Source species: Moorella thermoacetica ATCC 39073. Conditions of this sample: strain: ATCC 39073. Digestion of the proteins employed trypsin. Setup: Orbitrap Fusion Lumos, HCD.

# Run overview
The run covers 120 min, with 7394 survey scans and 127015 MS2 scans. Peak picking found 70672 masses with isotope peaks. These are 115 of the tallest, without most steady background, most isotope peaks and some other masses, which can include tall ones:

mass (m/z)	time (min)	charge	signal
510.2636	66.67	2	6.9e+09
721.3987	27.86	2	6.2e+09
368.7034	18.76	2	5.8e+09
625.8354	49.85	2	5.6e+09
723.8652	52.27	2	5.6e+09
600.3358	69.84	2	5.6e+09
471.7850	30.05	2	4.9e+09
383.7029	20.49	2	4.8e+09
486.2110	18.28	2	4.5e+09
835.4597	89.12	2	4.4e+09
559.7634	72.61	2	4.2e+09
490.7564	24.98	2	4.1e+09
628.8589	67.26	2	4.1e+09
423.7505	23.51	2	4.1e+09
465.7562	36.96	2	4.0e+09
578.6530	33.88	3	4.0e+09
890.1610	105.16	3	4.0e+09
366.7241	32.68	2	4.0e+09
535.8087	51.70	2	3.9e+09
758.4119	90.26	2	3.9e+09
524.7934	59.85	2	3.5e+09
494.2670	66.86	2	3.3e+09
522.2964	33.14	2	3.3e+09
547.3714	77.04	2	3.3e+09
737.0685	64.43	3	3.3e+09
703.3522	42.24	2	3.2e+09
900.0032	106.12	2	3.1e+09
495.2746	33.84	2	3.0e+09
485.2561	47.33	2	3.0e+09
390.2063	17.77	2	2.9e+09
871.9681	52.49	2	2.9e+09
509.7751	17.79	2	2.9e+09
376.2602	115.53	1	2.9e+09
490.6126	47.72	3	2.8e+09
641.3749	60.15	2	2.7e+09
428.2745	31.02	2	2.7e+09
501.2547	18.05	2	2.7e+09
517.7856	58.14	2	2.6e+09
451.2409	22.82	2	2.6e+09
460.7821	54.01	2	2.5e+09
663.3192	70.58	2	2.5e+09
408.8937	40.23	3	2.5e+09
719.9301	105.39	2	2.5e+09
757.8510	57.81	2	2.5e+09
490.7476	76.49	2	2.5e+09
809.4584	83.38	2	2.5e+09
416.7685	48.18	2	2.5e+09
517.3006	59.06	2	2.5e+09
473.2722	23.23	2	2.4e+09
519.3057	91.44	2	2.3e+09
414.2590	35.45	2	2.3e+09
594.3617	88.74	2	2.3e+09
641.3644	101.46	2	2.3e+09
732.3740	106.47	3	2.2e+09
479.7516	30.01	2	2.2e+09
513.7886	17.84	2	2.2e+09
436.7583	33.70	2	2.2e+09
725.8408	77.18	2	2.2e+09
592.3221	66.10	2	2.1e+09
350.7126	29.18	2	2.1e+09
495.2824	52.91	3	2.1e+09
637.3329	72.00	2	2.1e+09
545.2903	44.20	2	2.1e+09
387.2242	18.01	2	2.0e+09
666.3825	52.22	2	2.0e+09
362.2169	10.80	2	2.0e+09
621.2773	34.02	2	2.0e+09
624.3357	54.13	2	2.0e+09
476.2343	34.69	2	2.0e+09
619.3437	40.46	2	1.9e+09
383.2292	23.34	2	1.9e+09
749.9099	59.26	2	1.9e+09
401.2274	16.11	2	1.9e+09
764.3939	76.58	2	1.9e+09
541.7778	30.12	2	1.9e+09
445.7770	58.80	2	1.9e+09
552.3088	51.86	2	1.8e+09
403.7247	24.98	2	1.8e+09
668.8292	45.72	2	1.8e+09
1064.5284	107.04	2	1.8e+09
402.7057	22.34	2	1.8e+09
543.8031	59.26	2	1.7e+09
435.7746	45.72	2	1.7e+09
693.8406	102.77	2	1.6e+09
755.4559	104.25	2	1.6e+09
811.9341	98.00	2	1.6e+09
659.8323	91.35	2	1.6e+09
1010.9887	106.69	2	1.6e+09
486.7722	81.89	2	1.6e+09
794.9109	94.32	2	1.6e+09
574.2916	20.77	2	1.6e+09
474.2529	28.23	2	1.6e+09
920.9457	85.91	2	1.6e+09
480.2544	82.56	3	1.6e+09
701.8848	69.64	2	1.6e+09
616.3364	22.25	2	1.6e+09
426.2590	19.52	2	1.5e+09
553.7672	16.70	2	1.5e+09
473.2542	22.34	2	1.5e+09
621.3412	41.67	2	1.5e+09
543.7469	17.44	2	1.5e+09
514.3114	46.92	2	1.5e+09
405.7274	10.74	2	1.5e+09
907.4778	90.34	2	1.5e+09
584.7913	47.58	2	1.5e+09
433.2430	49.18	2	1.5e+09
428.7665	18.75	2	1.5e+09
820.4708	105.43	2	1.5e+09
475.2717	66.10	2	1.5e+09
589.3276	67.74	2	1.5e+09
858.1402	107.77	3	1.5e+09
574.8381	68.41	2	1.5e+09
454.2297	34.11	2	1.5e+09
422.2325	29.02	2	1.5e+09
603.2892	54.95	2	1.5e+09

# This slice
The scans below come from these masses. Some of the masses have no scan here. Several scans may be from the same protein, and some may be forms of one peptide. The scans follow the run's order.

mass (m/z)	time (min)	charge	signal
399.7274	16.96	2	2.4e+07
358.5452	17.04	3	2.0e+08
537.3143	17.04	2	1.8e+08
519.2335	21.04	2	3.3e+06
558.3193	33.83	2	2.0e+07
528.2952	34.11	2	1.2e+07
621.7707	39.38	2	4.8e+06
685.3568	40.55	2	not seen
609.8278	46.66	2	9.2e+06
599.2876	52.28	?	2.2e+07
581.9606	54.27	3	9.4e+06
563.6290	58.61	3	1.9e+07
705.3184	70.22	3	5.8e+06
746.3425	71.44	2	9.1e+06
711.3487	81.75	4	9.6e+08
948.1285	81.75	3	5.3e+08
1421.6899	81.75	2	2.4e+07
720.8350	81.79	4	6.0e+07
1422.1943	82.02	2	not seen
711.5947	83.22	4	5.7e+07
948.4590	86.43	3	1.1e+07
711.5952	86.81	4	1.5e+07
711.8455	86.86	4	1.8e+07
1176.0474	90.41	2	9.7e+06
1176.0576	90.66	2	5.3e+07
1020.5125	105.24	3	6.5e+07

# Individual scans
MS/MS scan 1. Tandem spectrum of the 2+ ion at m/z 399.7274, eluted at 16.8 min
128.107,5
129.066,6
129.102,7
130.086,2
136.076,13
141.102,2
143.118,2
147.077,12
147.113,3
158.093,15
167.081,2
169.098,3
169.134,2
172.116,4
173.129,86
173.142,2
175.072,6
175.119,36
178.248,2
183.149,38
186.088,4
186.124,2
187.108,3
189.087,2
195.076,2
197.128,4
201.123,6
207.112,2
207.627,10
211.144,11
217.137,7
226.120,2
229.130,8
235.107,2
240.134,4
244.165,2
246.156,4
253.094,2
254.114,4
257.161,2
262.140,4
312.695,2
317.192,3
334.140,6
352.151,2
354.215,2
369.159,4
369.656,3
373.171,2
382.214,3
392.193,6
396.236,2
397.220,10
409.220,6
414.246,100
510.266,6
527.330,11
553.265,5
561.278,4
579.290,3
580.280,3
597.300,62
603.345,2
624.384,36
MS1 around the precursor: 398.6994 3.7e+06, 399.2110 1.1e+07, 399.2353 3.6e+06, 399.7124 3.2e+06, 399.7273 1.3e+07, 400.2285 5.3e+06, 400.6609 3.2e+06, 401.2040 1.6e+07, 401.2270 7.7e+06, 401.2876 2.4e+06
Putative peptide: SSPLPAAR (0.99)
Source protein: Xylose isomerase (Moth_2026, Q2RGW7)
Assigned peaks:
141.102  PA-CO internal
147.077  a2
158.093  y1-NH3
169.098  PA internal
175.072  b2
175.119  y1
183.149  PL-CO internal
207.627  y4 2+
211.144  PL internal
229.130  y2-NH3
240.134  PAA internal
246.156  y2
254.114  b3-H2O
312.695  y6 2+
317.192  y3
396.236  y4-H2O
397.220  y4-NH3
414.246  y4
527.330  y5
624.384  y6

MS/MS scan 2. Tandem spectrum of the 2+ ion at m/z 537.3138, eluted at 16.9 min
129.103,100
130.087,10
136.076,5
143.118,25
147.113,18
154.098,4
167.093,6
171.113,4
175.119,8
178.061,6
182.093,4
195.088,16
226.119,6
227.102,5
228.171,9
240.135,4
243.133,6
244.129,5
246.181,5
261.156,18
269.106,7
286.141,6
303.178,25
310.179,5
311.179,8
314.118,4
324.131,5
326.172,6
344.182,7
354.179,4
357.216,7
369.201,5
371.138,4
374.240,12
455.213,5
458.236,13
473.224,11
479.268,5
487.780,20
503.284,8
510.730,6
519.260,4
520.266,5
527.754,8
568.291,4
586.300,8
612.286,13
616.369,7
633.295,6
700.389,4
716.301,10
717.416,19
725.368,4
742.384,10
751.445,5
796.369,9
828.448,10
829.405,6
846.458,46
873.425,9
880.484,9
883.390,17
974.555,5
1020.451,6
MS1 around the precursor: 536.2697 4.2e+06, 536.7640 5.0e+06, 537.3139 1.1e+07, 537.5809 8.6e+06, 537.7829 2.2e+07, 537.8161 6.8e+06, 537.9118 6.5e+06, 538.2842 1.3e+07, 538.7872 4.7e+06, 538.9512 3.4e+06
Putative peptide: VKETLEINK (0.99)
Source protein: Xylose isomerase (Moth_2026, Q2RGW7)
Assigned peaks:
129.103  y1-H2O
130.087  y1-NH3
147.113  y1
228.171  b2
244.129  y2-NH3
261.156  y2
326.172  ETL-H2O internal
344.182  ETL internal
357.216  b3
374.240  y3
473.224  ETLE internal
479.268  y8-NH3 2+
487.780  y8 2+
503.284  y4
616.369  y5
700.389  b6
717.416  y6
828.448  y7-H2O
846.458  y7
974.555  y8

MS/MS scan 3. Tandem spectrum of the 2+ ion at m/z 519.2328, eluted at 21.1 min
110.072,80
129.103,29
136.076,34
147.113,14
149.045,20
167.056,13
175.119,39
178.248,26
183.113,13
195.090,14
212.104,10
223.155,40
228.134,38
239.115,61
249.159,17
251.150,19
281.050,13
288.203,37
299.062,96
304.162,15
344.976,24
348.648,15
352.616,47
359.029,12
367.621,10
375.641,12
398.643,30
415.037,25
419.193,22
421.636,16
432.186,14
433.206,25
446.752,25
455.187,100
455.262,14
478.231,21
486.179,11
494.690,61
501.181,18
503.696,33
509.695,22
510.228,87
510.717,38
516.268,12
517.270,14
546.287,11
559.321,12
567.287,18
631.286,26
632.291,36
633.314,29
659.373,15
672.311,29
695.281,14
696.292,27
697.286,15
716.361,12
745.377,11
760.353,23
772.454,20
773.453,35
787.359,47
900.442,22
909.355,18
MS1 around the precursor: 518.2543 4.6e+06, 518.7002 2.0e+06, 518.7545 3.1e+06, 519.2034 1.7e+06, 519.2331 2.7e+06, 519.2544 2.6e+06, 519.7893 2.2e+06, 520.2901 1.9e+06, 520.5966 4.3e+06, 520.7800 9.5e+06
Putative peptide: QEM[Oxidation]SIEER (0.80); or other (0.20)
Source protein: Xylose isomerase (Moth_2026, Q2RGW7), if the peptide is right
Assigned peaks:
175.119  y1
304.162  y2
433.206  y3
510.228  p-H2O 2+
510.717  p-NH3 2+
546.287  y4
633.314  y5
716.361  y6-CH4SO

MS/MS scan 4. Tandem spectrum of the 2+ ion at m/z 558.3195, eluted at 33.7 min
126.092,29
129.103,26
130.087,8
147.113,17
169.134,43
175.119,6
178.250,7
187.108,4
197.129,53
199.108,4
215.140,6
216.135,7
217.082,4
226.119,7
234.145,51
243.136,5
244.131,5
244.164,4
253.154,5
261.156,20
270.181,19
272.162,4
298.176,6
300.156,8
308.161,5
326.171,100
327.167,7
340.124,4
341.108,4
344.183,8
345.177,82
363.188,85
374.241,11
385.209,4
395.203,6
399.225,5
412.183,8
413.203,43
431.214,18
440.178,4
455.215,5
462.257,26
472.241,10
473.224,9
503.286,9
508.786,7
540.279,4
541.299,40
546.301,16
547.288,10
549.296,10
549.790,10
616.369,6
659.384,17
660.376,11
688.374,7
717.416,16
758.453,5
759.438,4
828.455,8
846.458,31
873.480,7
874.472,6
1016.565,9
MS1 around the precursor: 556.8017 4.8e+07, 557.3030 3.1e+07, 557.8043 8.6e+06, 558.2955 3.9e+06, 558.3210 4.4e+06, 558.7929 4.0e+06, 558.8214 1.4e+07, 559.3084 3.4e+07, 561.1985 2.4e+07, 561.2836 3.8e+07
Relative to scan 2, the neutral mass is about 42.01 Da heavier. Shared peaks include that scan's y1, y2, y3, y4, y5, y6 and y7. Shifted by that mass, divided by the ion's charge: scan 2's b2 to 270.181, b3 to 399.225, y8 to 1016.565, y8 2+ to 508.786.
Putative peptide: VK[Acetyl]ETLEINK (0.90)
Source protein: Xylose isomerase (Moth_2026, Q2RGW7)
Assigned peaks:
126.092  immonium K(ac)-NH3
129.103  y1-H2O
130.087  y1-NH3
147.113  y1
244.131  y2-NH3
253.154  b2-NH3
261.156  y2
270.181  b2
298.176  b5-H2O 2+
326.171  ETL-H2O internal
344.183  ETL internal
363.188  b6-NH3 2+
374.241  y3
399.225  b3
473.224  ETLE internal
503.286  y4
508.786  y8 2+
616.369  y5
717.416  y6
828.455  y7-H2O
846.458  y7
1016.565  y8

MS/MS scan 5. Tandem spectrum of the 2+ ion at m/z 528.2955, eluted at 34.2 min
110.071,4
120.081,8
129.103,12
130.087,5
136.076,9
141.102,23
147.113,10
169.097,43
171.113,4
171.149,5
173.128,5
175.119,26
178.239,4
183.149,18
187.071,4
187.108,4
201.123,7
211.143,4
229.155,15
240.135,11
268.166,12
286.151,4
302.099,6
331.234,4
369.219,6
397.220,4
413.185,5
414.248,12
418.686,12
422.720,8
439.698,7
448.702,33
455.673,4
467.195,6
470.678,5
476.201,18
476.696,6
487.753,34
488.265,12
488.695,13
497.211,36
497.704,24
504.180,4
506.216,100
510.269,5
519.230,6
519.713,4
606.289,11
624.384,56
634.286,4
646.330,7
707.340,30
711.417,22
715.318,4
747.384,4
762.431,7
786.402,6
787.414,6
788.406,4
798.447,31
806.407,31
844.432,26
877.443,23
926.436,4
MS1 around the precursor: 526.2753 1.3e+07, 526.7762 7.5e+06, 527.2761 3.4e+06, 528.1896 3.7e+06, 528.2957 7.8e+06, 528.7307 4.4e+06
Relative to scan 1, this peptide measures about 257.14 Da heavier. Recurring here: that scan's y1, y4 and y6.
Putative peptide: GSLSSPLPAAR (0.99)
Source protein: Xylose isomerase (Moth_2026, Q2RGW7)
Assigned peaks:
175.119  y1
240.135  b3-H2O
397.220  y4-NH3
414.248  y4
624.384  y6
711.417  y7
798.447  y8

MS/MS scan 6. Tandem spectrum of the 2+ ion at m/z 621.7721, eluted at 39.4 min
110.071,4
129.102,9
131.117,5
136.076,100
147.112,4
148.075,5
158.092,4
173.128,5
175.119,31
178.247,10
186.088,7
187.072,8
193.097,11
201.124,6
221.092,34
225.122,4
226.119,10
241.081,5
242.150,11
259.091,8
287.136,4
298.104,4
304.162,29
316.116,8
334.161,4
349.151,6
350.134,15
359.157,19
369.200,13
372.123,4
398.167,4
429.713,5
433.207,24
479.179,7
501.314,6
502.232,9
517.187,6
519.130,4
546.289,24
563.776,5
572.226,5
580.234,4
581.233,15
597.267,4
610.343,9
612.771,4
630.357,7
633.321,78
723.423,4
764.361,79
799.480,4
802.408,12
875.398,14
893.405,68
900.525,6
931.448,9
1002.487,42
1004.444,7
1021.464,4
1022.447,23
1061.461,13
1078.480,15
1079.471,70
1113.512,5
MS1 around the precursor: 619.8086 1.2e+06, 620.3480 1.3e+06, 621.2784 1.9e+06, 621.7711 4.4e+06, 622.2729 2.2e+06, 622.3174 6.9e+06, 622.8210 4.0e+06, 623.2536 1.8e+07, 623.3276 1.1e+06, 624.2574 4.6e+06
Putative peptide: YGQ[Deamidated]EMSIEER (0.95)
Source protein: Xylose isomerase (Moth_2026, Q2RGW7)
Assigned peaks:
136.076  immonium Y
158.092  y1-NH3
173.128  SI-CO internal
175.119  y1
187.072  GQ[Deamidated] internal
193.097  a2
201.124  SI internal
221.092  b2
241.081  Q[Deamidated]E-H2O internal
259.091  Q[Deamidated]E internal
287.136  y2-NH3
298.104  GQ[Deamidated]E-H2O internal
304.162  y2
316.116  GQ[Deamidated]E internal
350.134  b3
433.207  y3
479.179  b4
546.289  y4
612.771  p-H2O 2+
633.321  y5
764.361  y6
875.398  y7-H2O
893.405  y7
1004.444  y8-H2O
1022.447  y8
1061.461  y9-H2O
1079.471  y9

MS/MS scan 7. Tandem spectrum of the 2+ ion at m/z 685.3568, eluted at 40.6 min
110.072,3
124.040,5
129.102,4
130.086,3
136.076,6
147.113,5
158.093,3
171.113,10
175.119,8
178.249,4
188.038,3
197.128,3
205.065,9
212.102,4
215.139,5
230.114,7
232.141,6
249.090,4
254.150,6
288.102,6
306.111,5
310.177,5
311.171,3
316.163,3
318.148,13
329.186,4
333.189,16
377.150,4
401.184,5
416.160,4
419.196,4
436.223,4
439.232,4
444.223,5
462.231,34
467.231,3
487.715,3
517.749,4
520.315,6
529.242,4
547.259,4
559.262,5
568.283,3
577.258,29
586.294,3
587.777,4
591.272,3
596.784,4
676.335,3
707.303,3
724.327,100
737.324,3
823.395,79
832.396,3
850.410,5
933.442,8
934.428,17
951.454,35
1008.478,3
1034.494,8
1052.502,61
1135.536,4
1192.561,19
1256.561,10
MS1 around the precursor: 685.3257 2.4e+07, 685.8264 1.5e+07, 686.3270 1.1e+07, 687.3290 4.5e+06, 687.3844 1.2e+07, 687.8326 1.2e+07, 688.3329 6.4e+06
Putative peptide: EINEHNLPLYK (0.45); or other (0.55)
Source protein: Xylose isomerase (Moth_2026, Q2RGW7), if the peptide is right
Assigned peaks:
110.072  immonium H
129.102  y1-H2O
130.086  y1-NH3
136.076  immonium Y
147.113  y1
215.139  a2
310.177  y2
329.186  a3
520.315  y4
737.324  b6
832.396  b7-H2O
850.410  b7

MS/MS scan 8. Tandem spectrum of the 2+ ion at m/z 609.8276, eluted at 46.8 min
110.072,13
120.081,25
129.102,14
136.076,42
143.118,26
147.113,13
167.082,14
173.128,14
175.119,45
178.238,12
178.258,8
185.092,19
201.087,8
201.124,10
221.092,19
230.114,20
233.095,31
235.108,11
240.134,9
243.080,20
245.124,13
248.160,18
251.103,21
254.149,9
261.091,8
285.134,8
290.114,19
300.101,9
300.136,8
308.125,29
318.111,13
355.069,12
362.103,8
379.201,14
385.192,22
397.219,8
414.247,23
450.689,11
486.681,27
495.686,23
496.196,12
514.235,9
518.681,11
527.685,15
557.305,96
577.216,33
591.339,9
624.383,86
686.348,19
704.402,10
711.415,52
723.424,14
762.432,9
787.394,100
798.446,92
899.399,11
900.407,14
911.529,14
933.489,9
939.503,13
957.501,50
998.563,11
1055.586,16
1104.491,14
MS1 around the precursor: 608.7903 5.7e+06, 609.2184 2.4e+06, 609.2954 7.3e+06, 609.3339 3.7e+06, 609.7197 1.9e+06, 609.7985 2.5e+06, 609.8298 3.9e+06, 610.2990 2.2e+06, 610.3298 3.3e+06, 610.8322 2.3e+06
Against scan 5, the neutral mass is about 163.06 Da heavier. Shared peaks include that scan's y1, y4, y6, y7 and y8.
Putative peptide: YGSLSSPLPAAR (0.99)
Source protein: Xylose isomerase (Moth_2026, Q2RGW7)
Assigned peaks:
136.076  immonium Y
175.119  y1
221.092  b2
240.134  PAA internal
290.114  b3-H2O
308.125  b3
397.219  y4-NH3
414.247  y4
624.383  y6
711.415  y7
787.394  b8-H2O
798.446  y8
911.529  y9
998.563  y10
1055.586  y11

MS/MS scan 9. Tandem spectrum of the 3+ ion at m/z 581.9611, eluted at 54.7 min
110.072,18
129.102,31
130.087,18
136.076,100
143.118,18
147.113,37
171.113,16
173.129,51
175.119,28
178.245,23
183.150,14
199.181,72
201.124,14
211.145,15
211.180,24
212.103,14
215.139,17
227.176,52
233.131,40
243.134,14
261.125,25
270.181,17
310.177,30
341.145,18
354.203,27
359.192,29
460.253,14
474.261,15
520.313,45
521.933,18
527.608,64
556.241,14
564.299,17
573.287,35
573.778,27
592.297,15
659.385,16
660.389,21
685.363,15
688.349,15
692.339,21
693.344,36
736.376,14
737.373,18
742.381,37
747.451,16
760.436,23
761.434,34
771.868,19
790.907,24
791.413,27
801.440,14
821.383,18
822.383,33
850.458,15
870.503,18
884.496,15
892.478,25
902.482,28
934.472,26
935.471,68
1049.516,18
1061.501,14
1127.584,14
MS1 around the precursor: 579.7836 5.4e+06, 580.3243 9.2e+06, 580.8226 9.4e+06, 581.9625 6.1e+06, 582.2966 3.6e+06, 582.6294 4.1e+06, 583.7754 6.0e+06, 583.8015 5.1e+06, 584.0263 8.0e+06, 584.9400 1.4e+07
Putative peptide: YPNEINEHNLPLYK (0.99)
Source protein: Xylose isomerase (Moth_2026, Q2RGW7)
Assigned peaks:
110.072  immonium H
129.102  y1-H2O
130.087  y1-NH3
136.076  immonium Y
147.113  y1
233.131  a2
261.125  b2
310.177  y2
341.145  PNE internal
520.313  y4
527.608  y13 3+
556.241  b9 2+
564.299  y9 2+
685.363  y11 2+
742.381  y12 2+
747.451  y6
790.907  y13 2+
791.413  y13 2+ M+1
884.496  y7
1127.584  y9

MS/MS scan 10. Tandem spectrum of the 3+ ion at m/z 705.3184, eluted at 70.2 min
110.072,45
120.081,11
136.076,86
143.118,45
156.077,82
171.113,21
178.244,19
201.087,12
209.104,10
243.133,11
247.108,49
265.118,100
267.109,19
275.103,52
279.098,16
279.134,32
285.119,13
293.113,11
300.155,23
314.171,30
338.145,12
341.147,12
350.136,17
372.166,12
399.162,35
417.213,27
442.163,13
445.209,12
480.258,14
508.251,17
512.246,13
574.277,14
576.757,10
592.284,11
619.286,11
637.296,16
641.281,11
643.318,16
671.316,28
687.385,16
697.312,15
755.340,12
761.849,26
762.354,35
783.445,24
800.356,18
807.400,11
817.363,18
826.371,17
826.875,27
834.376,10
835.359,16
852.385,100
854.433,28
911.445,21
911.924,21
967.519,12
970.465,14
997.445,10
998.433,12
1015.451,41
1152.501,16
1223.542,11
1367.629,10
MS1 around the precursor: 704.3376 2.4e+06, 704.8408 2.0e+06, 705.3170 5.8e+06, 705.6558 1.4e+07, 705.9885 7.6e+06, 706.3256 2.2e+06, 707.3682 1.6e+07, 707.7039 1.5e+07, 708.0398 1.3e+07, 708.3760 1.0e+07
Putative peptide: EYGLEGIEAHYPNEINEH (0.99)
Source protein: Xylose isomerase (Moth_2026, Q2RGW7)
Assigned peaks:
110.072  immonium H
136.076  immonium Y
143.118  GL-CO internal
156.077  y1
171.113  GL internal
201.087  EA internal
209.104  AH internal
243.133  LE internal
265.118  a2
267.109  y2-H2O
275.103  b2-H2O
285.119  y2
293.113  b2
300.155  GLE internal
314.171  IEA internal
338.145  EAH internal
341.147  PNE internal
350.136  b3
372.166  AHY internal
399.162  y3
445.209  b4-H2O
512.246  y4
576.757  y9 2+
671.316  b12-H2O 2+
697.312  PNEINE internal
761.849  y13 2+
762.354  y13 2+ M+1
817.363  y14-H2O 2+
826.371  y14 2+
826.875  y14 2+ M+1
834.376  y7-H2O
835.359  y7-NH3
852.385  y7
997.445  y8-H2O
1015.451  y8
1152.501  y9
1223.542  y10

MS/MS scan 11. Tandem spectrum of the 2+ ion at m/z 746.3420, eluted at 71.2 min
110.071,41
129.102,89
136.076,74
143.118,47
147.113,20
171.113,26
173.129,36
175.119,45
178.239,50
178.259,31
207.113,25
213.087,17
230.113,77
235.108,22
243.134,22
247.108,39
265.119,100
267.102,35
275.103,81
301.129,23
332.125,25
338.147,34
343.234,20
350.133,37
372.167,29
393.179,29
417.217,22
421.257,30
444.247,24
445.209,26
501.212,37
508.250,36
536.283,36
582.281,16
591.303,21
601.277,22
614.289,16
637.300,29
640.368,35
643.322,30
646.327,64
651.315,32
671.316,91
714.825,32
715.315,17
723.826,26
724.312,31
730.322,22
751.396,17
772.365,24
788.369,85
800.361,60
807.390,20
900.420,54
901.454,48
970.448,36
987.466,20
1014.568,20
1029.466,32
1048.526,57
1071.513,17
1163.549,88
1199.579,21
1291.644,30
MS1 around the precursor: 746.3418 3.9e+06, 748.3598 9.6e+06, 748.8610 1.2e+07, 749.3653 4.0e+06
Compared with scan 10, this peptide measures about 622.26 Da lighter. Shared peaks include that scan's b3. Shifted by that mass: scan 10's y8 to 393.179 (y3 here), y10 to 601.277 (y5 here).
Putative peptide: EYGLEGIEAHYPN (0.99)
Source protein: Xylose isomerase (Moth_2026, Q2RGW7)
Assigned peaks:
110.071  immonium H
136.076  immonium Y
213.087  y2-NH3
230.113  y2
265.119  a2
275.103  b2-H2O
332.125  b3-H2O
338.147  EAH internal
350.133  b3
372.167  AHY internal
393.179  y3
445.209  b4-H2O
501.212  EAHY internal
601.277  y5
671.316  b12-H2O 2+
730.322  y6
900.420  y8
1029.466  y9
1199.579  y11

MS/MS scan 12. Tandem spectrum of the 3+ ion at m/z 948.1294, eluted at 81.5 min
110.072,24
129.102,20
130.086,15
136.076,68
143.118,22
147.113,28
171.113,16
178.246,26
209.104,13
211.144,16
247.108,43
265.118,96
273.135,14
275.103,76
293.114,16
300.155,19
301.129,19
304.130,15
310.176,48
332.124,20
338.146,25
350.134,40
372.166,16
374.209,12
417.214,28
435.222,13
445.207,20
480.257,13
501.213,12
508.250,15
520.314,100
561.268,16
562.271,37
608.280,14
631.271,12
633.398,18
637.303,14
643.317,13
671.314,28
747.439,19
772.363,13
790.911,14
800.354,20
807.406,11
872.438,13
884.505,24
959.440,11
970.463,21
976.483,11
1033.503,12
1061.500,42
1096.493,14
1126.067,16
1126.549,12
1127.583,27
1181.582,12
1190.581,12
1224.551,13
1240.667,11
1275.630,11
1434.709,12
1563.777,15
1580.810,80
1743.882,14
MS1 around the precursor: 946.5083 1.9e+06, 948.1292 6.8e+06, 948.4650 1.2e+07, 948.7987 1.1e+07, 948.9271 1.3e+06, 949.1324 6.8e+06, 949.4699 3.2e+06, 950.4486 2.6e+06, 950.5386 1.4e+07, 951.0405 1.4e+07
Relative to scan 10, the neutral mass is about 728.43 Da heavier. The peaks in common include that scan's b2 and b3. Moved by the same mass: that scan's y1 to 884.505 (y7 here), y3 to 1127.583 (y9 here), y4 to 1240.667 (y10 here), y7 to 1580.810 (y13 here), y8 to 1743.882 (y14 here).
Putative peptide: EYGLEGIEAHYPNEINEHNLPLYK (0.99)
Source protein: Xylose isomerase (Moth_2026, Q2RGW7)
Assigned peaks:
110.072  immonium H
129.102  y1-H2O
130.086  y1-NH3
136.076  immonium Y
143.118  GL-CO internal
147.113  y1
171.113  GL internal
209.104  AH internal
211.144  LP internal
265.118  a2
273.135  HY-CO internal
275.103  b2-H2O
293.114  b2
300.155  GLE internal
301.129  HY internal
310.176  y2
332.124  b3-H2O
338.146  EAH internal
350.134  b3
372.166  AHY internal
374.209  PLY internal
445.207  b4-H2O
501.213  EAHY internal
520.314  y4
631.271  b6-H2O
633.398  y5
671.314  b12-H2O 2+
747.439  y6
790.911  y13 2+
872.438  y14 2+
884.505  y7
976.483  y16 2+
1096.493  b19-H2O 2+
1126.067  y19 2+
1127.583  y9
1181.582  y20-H2O 2+
1190.581  y20 2+
1240.667  y10
1275.630  y22 2+
1563.777  y13-NH3
1580.810  y13
1743.882  y14

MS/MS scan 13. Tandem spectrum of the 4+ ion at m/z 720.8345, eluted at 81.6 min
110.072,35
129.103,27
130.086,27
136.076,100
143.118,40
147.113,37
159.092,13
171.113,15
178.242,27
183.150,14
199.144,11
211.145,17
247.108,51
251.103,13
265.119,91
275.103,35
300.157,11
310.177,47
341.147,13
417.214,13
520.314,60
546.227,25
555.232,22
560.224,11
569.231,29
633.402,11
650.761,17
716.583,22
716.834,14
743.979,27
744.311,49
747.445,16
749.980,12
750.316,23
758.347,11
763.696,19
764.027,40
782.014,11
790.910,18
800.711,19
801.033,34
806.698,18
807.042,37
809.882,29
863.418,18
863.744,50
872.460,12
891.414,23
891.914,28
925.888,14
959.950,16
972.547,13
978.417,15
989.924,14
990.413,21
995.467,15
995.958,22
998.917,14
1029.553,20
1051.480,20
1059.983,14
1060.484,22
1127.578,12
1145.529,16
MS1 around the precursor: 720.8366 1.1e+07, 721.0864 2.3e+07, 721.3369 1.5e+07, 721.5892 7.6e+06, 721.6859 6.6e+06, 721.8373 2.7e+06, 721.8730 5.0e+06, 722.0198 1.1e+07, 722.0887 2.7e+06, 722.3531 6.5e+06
Putative peptide: unassigned

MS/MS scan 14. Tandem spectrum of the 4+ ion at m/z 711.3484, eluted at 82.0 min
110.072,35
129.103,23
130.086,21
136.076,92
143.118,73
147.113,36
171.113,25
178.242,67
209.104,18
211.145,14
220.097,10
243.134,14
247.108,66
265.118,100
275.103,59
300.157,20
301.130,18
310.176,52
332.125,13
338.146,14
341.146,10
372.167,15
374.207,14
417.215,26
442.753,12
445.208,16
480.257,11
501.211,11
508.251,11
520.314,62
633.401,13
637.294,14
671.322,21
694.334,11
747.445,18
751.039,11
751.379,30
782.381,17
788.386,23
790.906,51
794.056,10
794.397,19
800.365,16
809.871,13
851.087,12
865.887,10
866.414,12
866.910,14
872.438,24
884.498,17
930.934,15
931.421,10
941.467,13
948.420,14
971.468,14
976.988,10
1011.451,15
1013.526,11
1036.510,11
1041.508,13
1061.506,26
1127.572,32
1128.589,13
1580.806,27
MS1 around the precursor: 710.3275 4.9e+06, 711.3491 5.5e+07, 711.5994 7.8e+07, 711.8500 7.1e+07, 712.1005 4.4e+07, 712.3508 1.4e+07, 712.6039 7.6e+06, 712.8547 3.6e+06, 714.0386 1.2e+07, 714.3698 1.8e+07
Same neutral mass as scan 12, at another charge and at about the same time. The peaks in common include scan 12's y4, y5, y6, y7, y9, y13, y13 2+ and y14 2+.
Putative peptide: EYGLEGIEAHYPNEINEHNLPLYK (0.99)
Source protein: Xylose isomerase (Moth_2026, Q2RGW7)
Assigned peaks:
110.072  immonium H
129.103  y1-H2O
130.086  y1-NH3
136.076  immonium Y
143.118  GL-CO internal
147.113  y1
171.113  GL internal
209.104  AH internal
211.145  LP internal
243.134  LE internal
265.118  a2
275.103  b2-H2O
300.157  GLE internal
301.130  HY internal
310.176  y2
332.125  b3-H2O
338.146  EAH internal
341.146  PNE internal
372.167  AHY internal
374.207  PLY internal
442.753  y7 2+
445.208  b4-H2O
501.211  EAHY internal
520.314  y4
633.401  y5
694.334  y17 3+
747.445  y6
751.039  y19 3+
782.381  y13-NH3 2+
790.906  y13 2+
794.056  y20 3+
794.397  y20 3+ M+1
872.438  y14 2+
884.498  y7
1013.526  y8
1127.572  y9
1580.806  y13

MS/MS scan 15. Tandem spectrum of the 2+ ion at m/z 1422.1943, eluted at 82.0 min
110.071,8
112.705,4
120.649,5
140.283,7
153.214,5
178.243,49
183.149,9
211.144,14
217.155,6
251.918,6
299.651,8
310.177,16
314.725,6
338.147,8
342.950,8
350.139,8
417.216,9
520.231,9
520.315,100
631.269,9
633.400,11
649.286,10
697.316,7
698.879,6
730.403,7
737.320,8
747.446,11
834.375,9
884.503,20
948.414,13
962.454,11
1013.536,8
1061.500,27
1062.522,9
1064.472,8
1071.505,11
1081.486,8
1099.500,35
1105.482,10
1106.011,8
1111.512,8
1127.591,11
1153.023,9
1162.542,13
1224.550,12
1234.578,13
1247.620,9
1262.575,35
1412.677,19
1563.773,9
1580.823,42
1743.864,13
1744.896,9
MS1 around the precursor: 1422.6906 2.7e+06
Putative peptide: EYGLEGIEAHYPNEINEHNLPLYK as its M+1 isotope (0.99)
Source protein: Xylose isomerase (Moth_2026, Q2RGW7)
Assigned peaks:
110.071  immonium H
183.149  LP-CO internal
211.144  LP internal
310.177  y2
338.147  EAH internal
350.139  b3
520.315  y4
631.269  b6-H2O
633.400  y5
649.286  b6
697.316  PNEINE internal
747.446  y6
884.503  y7
962.454  b9
1013.536  y8
1081.486  b10-H2O
1099.500  b10
1105.482  b19 2+
1127.591  y9
1153.023  b20-H2O 2+
1234.578  a11
1262.575  b11
1412.677  p-H2O 2+
1563.773  y13-NH3
1580.823  y13
1743.864  y14

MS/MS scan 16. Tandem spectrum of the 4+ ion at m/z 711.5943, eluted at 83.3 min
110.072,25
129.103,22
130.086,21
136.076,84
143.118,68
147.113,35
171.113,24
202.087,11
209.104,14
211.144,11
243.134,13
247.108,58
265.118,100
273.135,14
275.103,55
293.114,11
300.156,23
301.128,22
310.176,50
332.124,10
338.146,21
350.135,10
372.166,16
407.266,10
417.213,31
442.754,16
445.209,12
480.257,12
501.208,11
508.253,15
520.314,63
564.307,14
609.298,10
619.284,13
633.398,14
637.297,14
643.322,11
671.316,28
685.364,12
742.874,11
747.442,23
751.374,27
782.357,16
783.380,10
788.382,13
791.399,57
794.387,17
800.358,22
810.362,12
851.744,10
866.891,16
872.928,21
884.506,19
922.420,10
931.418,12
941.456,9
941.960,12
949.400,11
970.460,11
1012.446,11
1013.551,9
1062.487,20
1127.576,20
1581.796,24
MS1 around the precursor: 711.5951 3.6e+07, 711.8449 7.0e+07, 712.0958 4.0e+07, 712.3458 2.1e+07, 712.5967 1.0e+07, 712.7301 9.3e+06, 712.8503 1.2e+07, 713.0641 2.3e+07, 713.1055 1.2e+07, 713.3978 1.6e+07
Relative to scan 12, this peptide measures about 0.98 Da heavier. Shared peaks include scan 12's b2, b3, y1, y2, y4, y5, y6 and y7. Moved by the same mass, divided by the ion's charge: scan 12's y13 to 1581.796, y13 2+ to 791.399, y14 2+ to 872.928.
Putative peptide: EYGLEGIEAHYPN[Deamidated]EINEHNLPLYK (0.98)
Source protein: Xylose isomerase (Moth_2026, Q2RGW7)
Assigned peaks:
110.072  immonium H
129.103  y1-H2O
130.086  y1-NH3
136.076  immonium Y
143.118  GL-CO internal
147.113  y1
171.113  GL internal
209.104  AH internal
211.144  LP internal
243.134  LE internal
265.118  a2
273.135  HY-CO internal
275.103  b2-H2O
293.114  b2
300.156  GLE internal
301.128  HY internal
310.176  y2
332.124  b3-H2O
338.146  EAH internal
350.135  b3
372.166  AHY internal
442.754  y7 2+
445.209  b4-H2O
501.208  EAHY internal
520.314  y4
633.398  y5
671.316  b12-H2O 2+
685.364  y11 2+
742.874  y12 2+
747.442  y6
751.374  y19 3+
791.399  y13 2+
794.387  y20 3+
872.928  y14 2+
884.506  y7
941.456  y15 2+
941.960  y15 2+ M+1
1013.551  y8
1581.796  y13

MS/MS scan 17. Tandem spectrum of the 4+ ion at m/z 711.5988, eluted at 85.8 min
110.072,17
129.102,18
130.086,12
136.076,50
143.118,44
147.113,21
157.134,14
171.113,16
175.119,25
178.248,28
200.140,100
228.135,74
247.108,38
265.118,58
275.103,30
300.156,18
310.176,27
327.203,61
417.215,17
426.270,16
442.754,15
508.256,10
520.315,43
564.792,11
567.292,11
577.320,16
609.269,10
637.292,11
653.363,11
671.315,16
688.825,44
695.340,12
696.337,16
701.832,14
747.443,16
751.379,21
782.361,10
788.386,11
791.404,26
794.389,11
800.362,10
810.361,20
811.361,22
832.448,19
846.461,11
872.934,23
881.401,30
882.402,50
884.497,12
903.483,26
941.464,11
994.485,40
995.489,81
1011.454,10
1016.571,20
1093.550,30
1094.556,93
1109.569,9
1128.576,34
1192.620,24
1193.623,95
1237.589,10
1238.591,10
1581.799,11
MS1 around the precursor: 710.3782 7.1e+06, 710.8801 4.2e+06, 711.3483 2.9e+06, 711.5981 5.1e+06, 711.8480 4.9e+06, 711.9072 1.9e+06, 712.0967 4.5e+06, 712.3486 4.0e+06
The same precursor as scan 16, but 3 min later. A modification may sit on another residue here, which would move the fragments between the two sites. Shared peaks include that scan's y7, y7 2+, y13, y13 2+, y14 2+, y15 2+, y19 3+ and y20 3+.
Putative peptide: EYGLEGIEAHYPNEIN[Deamidated]EHNLPLYK (0.85); or other (0.15)
Source protein: Xylose isomerase (Moth_2026, Q2RGW7)
Assigned peaks:
110.072  immonium H
129.102  y1-H2O
130.086  y1-NH3
136.076  immonium Y
147.113  y1
265.118  a2
275.103  b2-H2O
300.156  GLE internal
310.176  y2
442.754  y7 2+
520.315  y4
564.792  y9 2+
671.315  b12-H2O 2+
747.443  y6
751.379  y19 3+
791.404  y13 2+
794.389  y20 3+
872.934  y14 2+
884.497  y7
941.464  y15 2+
1128.576  y9
1581.799  y13

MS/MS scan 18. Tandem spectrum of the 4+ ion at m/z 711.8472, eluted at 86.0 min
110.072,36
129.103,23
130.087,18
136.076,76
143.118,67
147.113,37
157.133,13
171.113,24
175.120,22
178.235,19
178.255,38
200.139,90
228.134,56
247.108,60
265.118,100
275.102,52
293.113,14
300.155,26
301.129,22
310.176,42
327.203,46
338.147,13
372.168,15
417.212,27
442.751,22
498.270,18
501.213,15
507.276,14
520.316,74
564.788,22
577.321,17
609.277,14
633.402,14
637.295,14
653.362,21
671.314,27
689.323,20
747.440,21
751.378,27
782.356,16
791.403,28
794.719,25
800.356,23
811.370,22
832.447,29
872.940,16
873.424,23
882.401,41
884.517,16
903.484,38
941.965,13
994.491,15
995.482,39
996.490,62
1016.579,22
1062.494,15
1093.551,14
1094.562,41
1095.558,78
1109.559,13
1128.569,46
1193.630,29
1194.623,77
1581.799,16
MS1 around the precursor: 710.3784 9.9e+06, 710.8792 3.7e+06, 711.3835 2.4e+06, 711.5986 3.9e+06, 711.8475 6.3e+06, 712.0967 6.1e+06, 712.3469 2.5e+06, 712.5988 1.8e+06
Putative peptide: EYGLEGIEAHYPNEIN[Deamidated]EHNLPLYK as its M+1 isotope (0.90)
Source protein: Xylose isomerase (Moth_2026, Q2RGW7)
Assigned peaks:
110.072  immonium H
129.103  y1-H2O
130.087  y1-NH3
136.076  immonium Y
147.113  y1
265.118  a2
275.102  b2-H2O
293.113  b2
300.155  GLE internal
310.176  y2
338.147  EAH internal
372.168  AHY internal
442.751  y7 2+
498.270  y8-H2O 2+
501.213  EAHY internal
507.276  y8 2+
520.316  y4
564.788  y9 2+
633.402  y5
671.314  b12-H2O 2+
747.440  y6
751.378  y19 3+
791.403  y13 2+
872.940  y14 2+
1128.569  y9
1581.799  y13

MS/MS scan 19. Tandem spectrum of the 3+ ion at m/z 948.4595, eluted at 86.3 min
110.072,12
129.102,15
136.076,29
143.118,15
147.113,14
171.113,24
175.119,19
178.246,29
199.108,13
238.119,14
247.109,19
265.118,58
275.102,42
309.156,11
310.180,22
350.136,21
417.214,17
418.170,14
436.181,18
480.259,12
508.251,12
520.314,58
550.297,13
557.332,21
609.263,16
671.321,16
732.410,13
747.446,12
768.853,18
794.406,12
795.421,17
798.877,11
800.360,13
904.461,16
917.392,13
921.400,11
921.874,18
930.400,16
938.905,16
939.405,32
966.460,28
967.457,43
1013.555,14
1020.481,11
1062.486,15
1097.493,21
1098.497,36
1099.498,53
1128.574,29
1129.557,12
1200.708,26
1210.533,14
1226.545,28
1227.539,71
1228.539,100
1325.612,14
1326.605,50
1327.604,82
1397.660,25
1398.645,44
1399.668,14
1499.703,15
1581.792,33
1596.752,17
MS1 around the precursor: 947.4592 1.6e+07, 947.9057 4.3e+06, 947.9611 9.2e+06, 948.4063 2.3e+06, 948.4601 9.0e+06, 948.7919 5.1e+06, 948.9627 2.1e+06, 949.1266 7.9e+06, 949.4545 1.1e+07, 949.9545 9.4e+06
The same neutral mass as scan 16, at another charge, but 3 min later. A modification may sit on another residue here, which would move the fragments between the two sites. The peaks in common include that scan's b3, y1, y2, y4, y6, y8 and y13.
Putative peptide: EYGLEGIEAHYPNEIN[Deamidated]EHNLPLYK (0.85); or other (0.15)
Source protein: Xylose isomerase (Moth_2026, Q2RGW7)
Assigned peaks:
110.072  immonium H
129.102  y1-H2O
136.076  immonium Y
147.113  y1
265.118  a2
275.102  b2-H2O
310.180  y2
350.136  b3
520.314  y4
747.446  y6
1013.555  y8
1099.498  b10
1128.574  y9
1581.792  y13

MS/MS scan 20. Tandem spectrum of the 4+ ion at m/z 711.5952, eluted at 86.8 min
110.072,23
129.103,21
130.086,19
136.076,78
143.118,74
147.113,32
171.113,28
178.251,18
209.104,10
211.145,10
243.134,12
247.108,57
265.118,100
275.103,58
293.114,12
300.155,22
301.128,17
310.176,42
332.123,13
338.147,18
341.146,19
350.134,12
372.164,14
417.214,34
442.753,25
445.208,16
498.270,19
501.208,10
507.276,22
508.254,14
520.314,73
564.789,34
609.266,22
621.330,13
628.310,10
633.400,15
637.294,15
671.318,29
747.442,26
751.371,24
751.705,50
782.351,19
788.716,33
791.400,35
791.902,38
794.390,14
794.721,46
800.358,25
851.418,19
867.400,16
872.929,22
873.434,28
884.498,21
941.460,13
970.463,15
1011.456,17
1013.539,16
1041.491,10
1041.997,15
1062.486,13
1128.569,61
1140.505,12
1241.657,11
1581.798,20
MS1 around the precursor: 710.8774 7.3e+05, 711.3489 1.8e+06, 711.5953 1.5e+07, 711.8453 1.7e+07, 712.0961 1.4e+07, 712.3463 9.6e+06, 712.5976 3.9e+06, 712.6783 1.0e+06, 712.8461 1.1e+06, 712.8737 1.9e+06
The same precursor as scan 16, but 4 min later. A modification may sit on another residue here, which would move the fragments between the two sites. Recurring here: that scan's y7 2+, y8, y13, y13 2+, y14 2+, y15 2+, y19 3+ and y20 3+.
Putative peptide: EYGLEGIEAHYPNEIN[Deamidated]EHNLPLYK (0.99)
Source protein: Xylose isomerase (Moth_2026, Q2RGW7)
Assigned peaks:
110.072  immonium H
129.103  y1-H2O
130.086  y1-NH3
136.076  immonium Y
143.118  GL-CO internal
147.113  y1
171.113  GL internal
209.104  AH internal
211.145  LP internal
243.134  LE internal
265.118  a2
275.103  b2-H2O
293.114  b2
300.155  GLE internal
301.128  HY internal
310.176  y2
332.123  b3-H2O
338.147  EAH internal
341.146  PNE internal
350.134  b3
372.164  AHY internal
442.753  y7 2+
445.208  b4-H2O
498.270  y8-H2O 2+
501.208  EAHY internal
507.276  y8 2+
520.314  y4
564.789  y9 2+
621.330  y10 2+
633.400  y5
671.318  b12-H2O 2+
747.442  y6
751.371  y19 3+
751.705  y19 3+ M+1
791.400  y13 2+
791.902  y13 2+ M+1
794.390  y20 3+
872.929  y14 2+
873.434  y14 2+ M+1
884.498  y7
941.460  y15 2+
1013.539  y8
1041.491  y17 2+
1041.997  y17 2+ M+1
1128.569  y9
1241.657  y10
1581.798  y13

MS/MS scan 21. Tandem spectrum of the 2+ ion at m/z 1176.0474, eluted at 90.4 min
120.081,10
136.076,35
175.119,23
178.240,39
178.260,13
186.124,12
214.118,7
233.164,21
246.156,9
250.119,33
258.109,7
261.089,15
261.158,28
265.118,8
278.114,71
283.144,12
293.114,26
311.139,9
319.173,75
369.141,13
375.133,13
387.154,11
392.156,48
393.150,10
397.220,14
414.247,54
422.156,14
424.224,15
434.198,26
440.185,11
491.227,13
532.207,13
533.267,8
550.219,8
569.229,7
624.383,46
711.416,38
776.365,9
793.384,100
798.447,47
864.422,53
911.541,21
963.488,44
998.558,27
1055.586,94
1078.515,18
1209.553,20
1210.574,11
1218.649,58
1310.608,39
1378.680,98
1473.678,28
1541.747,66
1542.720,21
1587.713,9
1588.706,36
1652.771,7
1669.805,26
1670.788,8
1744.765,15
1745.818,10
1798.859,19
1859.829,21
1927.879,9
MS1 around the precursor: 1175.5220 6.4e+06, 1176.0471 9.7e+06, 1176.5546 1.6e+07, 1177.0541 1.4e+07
Against scan 8, this peptide measures about 1132.44 Da heavier. The peaks in common include that scan's y1, y4, y6, y7, y8, y9, y10 and y11.
Putative peptide: LFYEEQYC[Carbamidomethyl]YGSLSSPLPAAR (0.90)
Source protein: Xylose isomerase (Moth_2026, Q2RGW7)
Assigned peaks:
120.081  immonium F
136.076  immonium Y
175.119  y1
233.164  a2
246.156  y2
258.109  EQ internal
261.158  b2
265.118  YE-CO internal
283.144  FY-CO internal
293.114  YE internal
311.139  FY internal
369.141  EEQ-H2O internal
387.154  EEQ internal
397.220  y4-NH3
414.247  y4
422.156  YEE internal
424.224  b3
440.185  FYE internal
550.219  YEEQ internal
569.229  FYEE internal
624.383  y6
711.416  y7
798.447  y8
911.541  y9
998.558  y10
1055.586  y11
1218.649  y12
1378.680  y13
1541.747  y14
1652.771  y15-NH3
1669.805  y15
1798.859  y16
1927.879  y17

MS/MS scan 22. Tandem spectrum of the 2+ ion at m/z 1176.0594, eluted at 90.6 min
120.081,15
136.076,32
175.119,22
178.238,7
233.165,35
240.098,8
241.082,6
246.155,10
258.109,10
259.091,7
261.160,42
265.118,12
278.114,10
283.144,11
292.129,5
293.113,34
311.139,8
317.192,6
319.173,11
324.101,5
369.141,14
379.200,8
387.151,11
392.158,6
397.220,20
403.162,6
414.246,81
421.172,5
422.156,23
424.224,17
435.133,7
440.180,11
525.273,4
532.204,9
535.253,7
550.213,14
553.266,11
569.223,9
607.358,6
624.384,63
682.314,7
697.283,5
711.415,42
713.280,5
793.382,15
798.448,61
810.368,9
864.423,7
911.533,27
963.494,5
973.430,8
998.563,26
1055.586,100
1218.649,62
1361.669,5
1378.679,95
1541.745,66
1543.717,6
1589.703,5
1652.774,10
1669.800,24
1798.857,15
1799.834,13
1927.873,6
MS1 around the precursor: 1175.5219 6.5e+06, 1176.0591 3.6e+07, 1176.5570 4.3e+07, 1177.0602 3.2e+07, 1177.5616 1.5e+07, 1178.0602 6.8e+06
The same precursor as scan 21 and at about the same time. The peaks in common include scan 21's y10, y11, y12, y13, y14, y15, y16 and y17.
Putative peptide: LFYEEQYC[Carbamidomethyl]YGSLSSPLPAAR (0.99)
Source protein: Xylose isomerase (Moth_2026, Q2RGW7)
Assigned peaks:
120.081  immonium F
136.076  immonium Y
175.119  y1
233.165  a2
240.098  EQ-H2O internal
241.082  EE-H2O internal
246.155  y2
258.109  EQ internal
259.091  EE internal
261.160  b2
265.118  YE-CO internal
283.144  FY-CO internal
292.129  QY internal
293.113  YE internal
311.139  FY internal
317.192  y3
324.101  YC[Carbamidomethyl] internal
369.141  EEQ-H2O internal
387.151  EEQ internal
397.220  y4-NH3
403.162  EQY-H2O internal
414.246  y4
421.172  EQY internal
422.156  YEE internal
424.224  b3
440.180  FYE internal
525.273  a4
535.253  b4-H2O
550.213  YEEQ internal
553.266  b4
569.223  FYEE internal
607.358  y6-NH3
624.384  y6
682.314  b5
711.415  y7
798.448  y8
810.368  b6
911.533  y9
973.430  b7
998.563  y10
1055.586  y11
1218.649  y12
1378.679  y13
1541.745  y14
1652.774  y15-NH3
1669.800  y15
1798.857  y16
1927.873  y17

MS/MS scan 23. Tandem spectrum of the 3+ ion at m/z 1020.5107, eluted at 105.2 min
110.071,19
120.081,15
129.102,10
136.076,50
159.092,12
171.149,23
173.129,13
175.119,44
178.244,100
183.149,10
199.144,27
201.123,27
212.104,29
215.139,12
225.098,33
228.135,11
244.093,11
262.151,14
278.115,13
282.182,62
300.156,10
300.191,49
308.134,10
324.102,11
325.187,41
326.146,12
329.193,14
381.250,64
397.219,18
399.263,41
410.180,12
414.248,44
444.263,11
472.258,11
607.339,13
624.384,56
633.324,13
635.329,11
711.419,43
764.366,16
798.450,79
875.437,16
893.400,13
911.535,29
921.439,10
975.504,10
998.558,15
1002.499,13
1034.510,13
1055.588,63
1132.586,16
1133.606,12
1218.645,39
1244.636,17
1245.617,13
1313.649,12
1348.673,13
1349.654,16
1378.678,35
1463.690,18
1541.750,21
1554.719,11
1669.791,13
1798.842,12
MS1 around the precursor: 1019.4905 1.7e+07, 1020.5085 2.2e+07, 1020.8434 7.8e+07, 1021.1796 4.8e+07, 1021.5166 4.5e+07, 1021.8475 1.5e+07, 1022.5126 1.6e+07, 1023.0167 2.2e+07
Compared with scan 22, the neutral mass is about 708.41 Da heavier. Shared peaks include scan 22's y9, y10, y11, y12, y13, y14, y15 and y16.
Putative peptide: VVTVVPNLFYEEQYC[Carbamidomethyl]YGSLSSPLPAAR (0.99)
Source protein: Xylose isomerase (Moth_2026, Q2RGW7)
Assigned peaks:
120.081  immonium F
136.076  immonium Y
171.149  a2
173.129  VT-CO internal
175.119  y1
199.144  b2
201.123  VT internal
212.104  PN internal
228.135  NL internal
282.182  b3-H2O
300.191  b3
324.102  YC[Carbamidomethyl] internal
325.187  PNL internal
381.250  b4-H2O
397.219  y4-NH3
399.263  b4
414.248  y4
472.258  PNLF internal
624.384  y6
711.419  y7
764.366  PNLFYE internal
798.450  y8
911.535  y9
998.558  y10
1055.588  y11
1218.645  y12
1244.636  b11-NH3
1378.678  y13
1541.750  y14
1669.791  y15
1798.842  y16
Probably mixed in: GTHNPWEVLFGGAQVNSEGTVLEEESLR/3 at m/z 1019.16, with b4 410.180, y5 633.324, b9 1034.510, y10 1132.586

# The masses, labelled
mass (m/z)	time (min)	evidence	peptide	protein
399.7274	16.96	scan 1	SSPLPAAR	Xylose isomerase (Q2RGW7)
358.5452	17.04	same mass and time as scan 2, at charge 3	VKETLEINK	Xylose isomerase (Q2RGW7)
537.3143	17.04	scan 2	VKETLEINK	Xylose isomerase (Q2RGW7)
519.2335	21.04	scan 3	QEM[Oxidation]SIEER (uncertain)	Xylose isomerase (Q2RGW7), if the peptide is right
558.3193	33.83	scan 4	VK[Acetyl]ETLEINK	Xylose isomerase (Q2RGW7)
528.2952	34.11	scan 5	GSLSSPLPAAR	Xylose isomerase (Q2RGW7)
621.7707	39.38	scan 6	YGQ[Deamidated]EMSIEER	Xylose isomerase (Q2RGW7)
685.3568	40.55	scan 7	EINEHNLPLYK (only a guess)	Xylose isomerase (Q2RGW7), if the peptide is right
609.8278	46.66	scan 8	YGSLSSPLPAAR	Xylose isomerase (Q2RGW7)
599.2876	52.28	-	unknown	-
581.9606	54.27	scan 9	YPNEINEHNLPLYK	Xylose isomerase (Q2RGW7)
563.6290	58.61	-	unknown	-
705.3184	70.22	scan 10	EYGLEGIEAHYPNEINEH	Xylose isomerase (Q2RGW7)
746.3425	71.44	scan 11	EYGLEGIEAHYPN	Xylose isomerase (Q2RGW7)
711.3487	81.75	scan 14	EYGLEGIEAHYPNEINEHNLPLYK	Xylose isomerase (Q2RGW7)
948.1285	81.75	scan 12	EYGLEGIEAHYPNEINEHNLPLYK	Xylose isomerase (Q2RGW7)
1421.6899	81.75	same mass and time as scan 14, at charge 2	EYGLEGIEAHYPNEINEHNLPLYK	Xylose isomerase (Q2RGW7)
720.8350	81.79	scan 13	unknown	-
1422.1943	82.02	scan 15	EYGLEGIEAHYPNEINEHNLPLYK as its M+1 isotope	Xylose isomerase (Q2RGW7)
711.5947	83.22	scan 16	EYGLEGIEAHYPN[Deamidated]EINEHNLPLYK	Xylose isomerase (Q2RGW7)
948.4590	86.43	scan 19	EYGLEGIEAHYPNEIN[Deamidated]EHNLPLYK	Xylose isomerase (Q2RGW7)
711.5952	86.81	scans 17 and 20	EYGLEGIEAHYPNEIN[Deamidated]EHNLPLYK	Xylose isomerase (Q2RGW7)
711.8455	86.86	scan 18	EYGLEGIEAHYPNEIN[Deamidated]EHNLPLYK as its M+1 isotope	Xylose isomerase (Q2RGW7)
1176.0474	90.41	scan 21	LFYEEQYC[Carbamidomethyl]YGSLSSPLPAAR	Xylose isomerase (Q2RGW7)
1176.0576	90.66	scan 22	LFYEEQYC[Carbamidomethyl]YGSLSSPLPAAR	Xylose isomerase (Q2RGW7)
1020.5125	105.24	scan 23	VVTVVPNLFYEEQYC[Carbamidomethyl]YGSLSSPLPAAR	Xylose isomerase (Q2RGW7)

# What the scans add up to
- Scans 1, 2, 4, 5, 6, 8, 9, 10, 11, 12, 14, 15, 16, 17, 18, 19, 20, 21, 22 and 23: 11 peptides of Xylose isomerase (Moth_2026, Q2RGW7). These scans cover residues 47-56, 65-88, 98-124 and 131-139 of its 380 residues. Scans 3 and 7 may belong here too.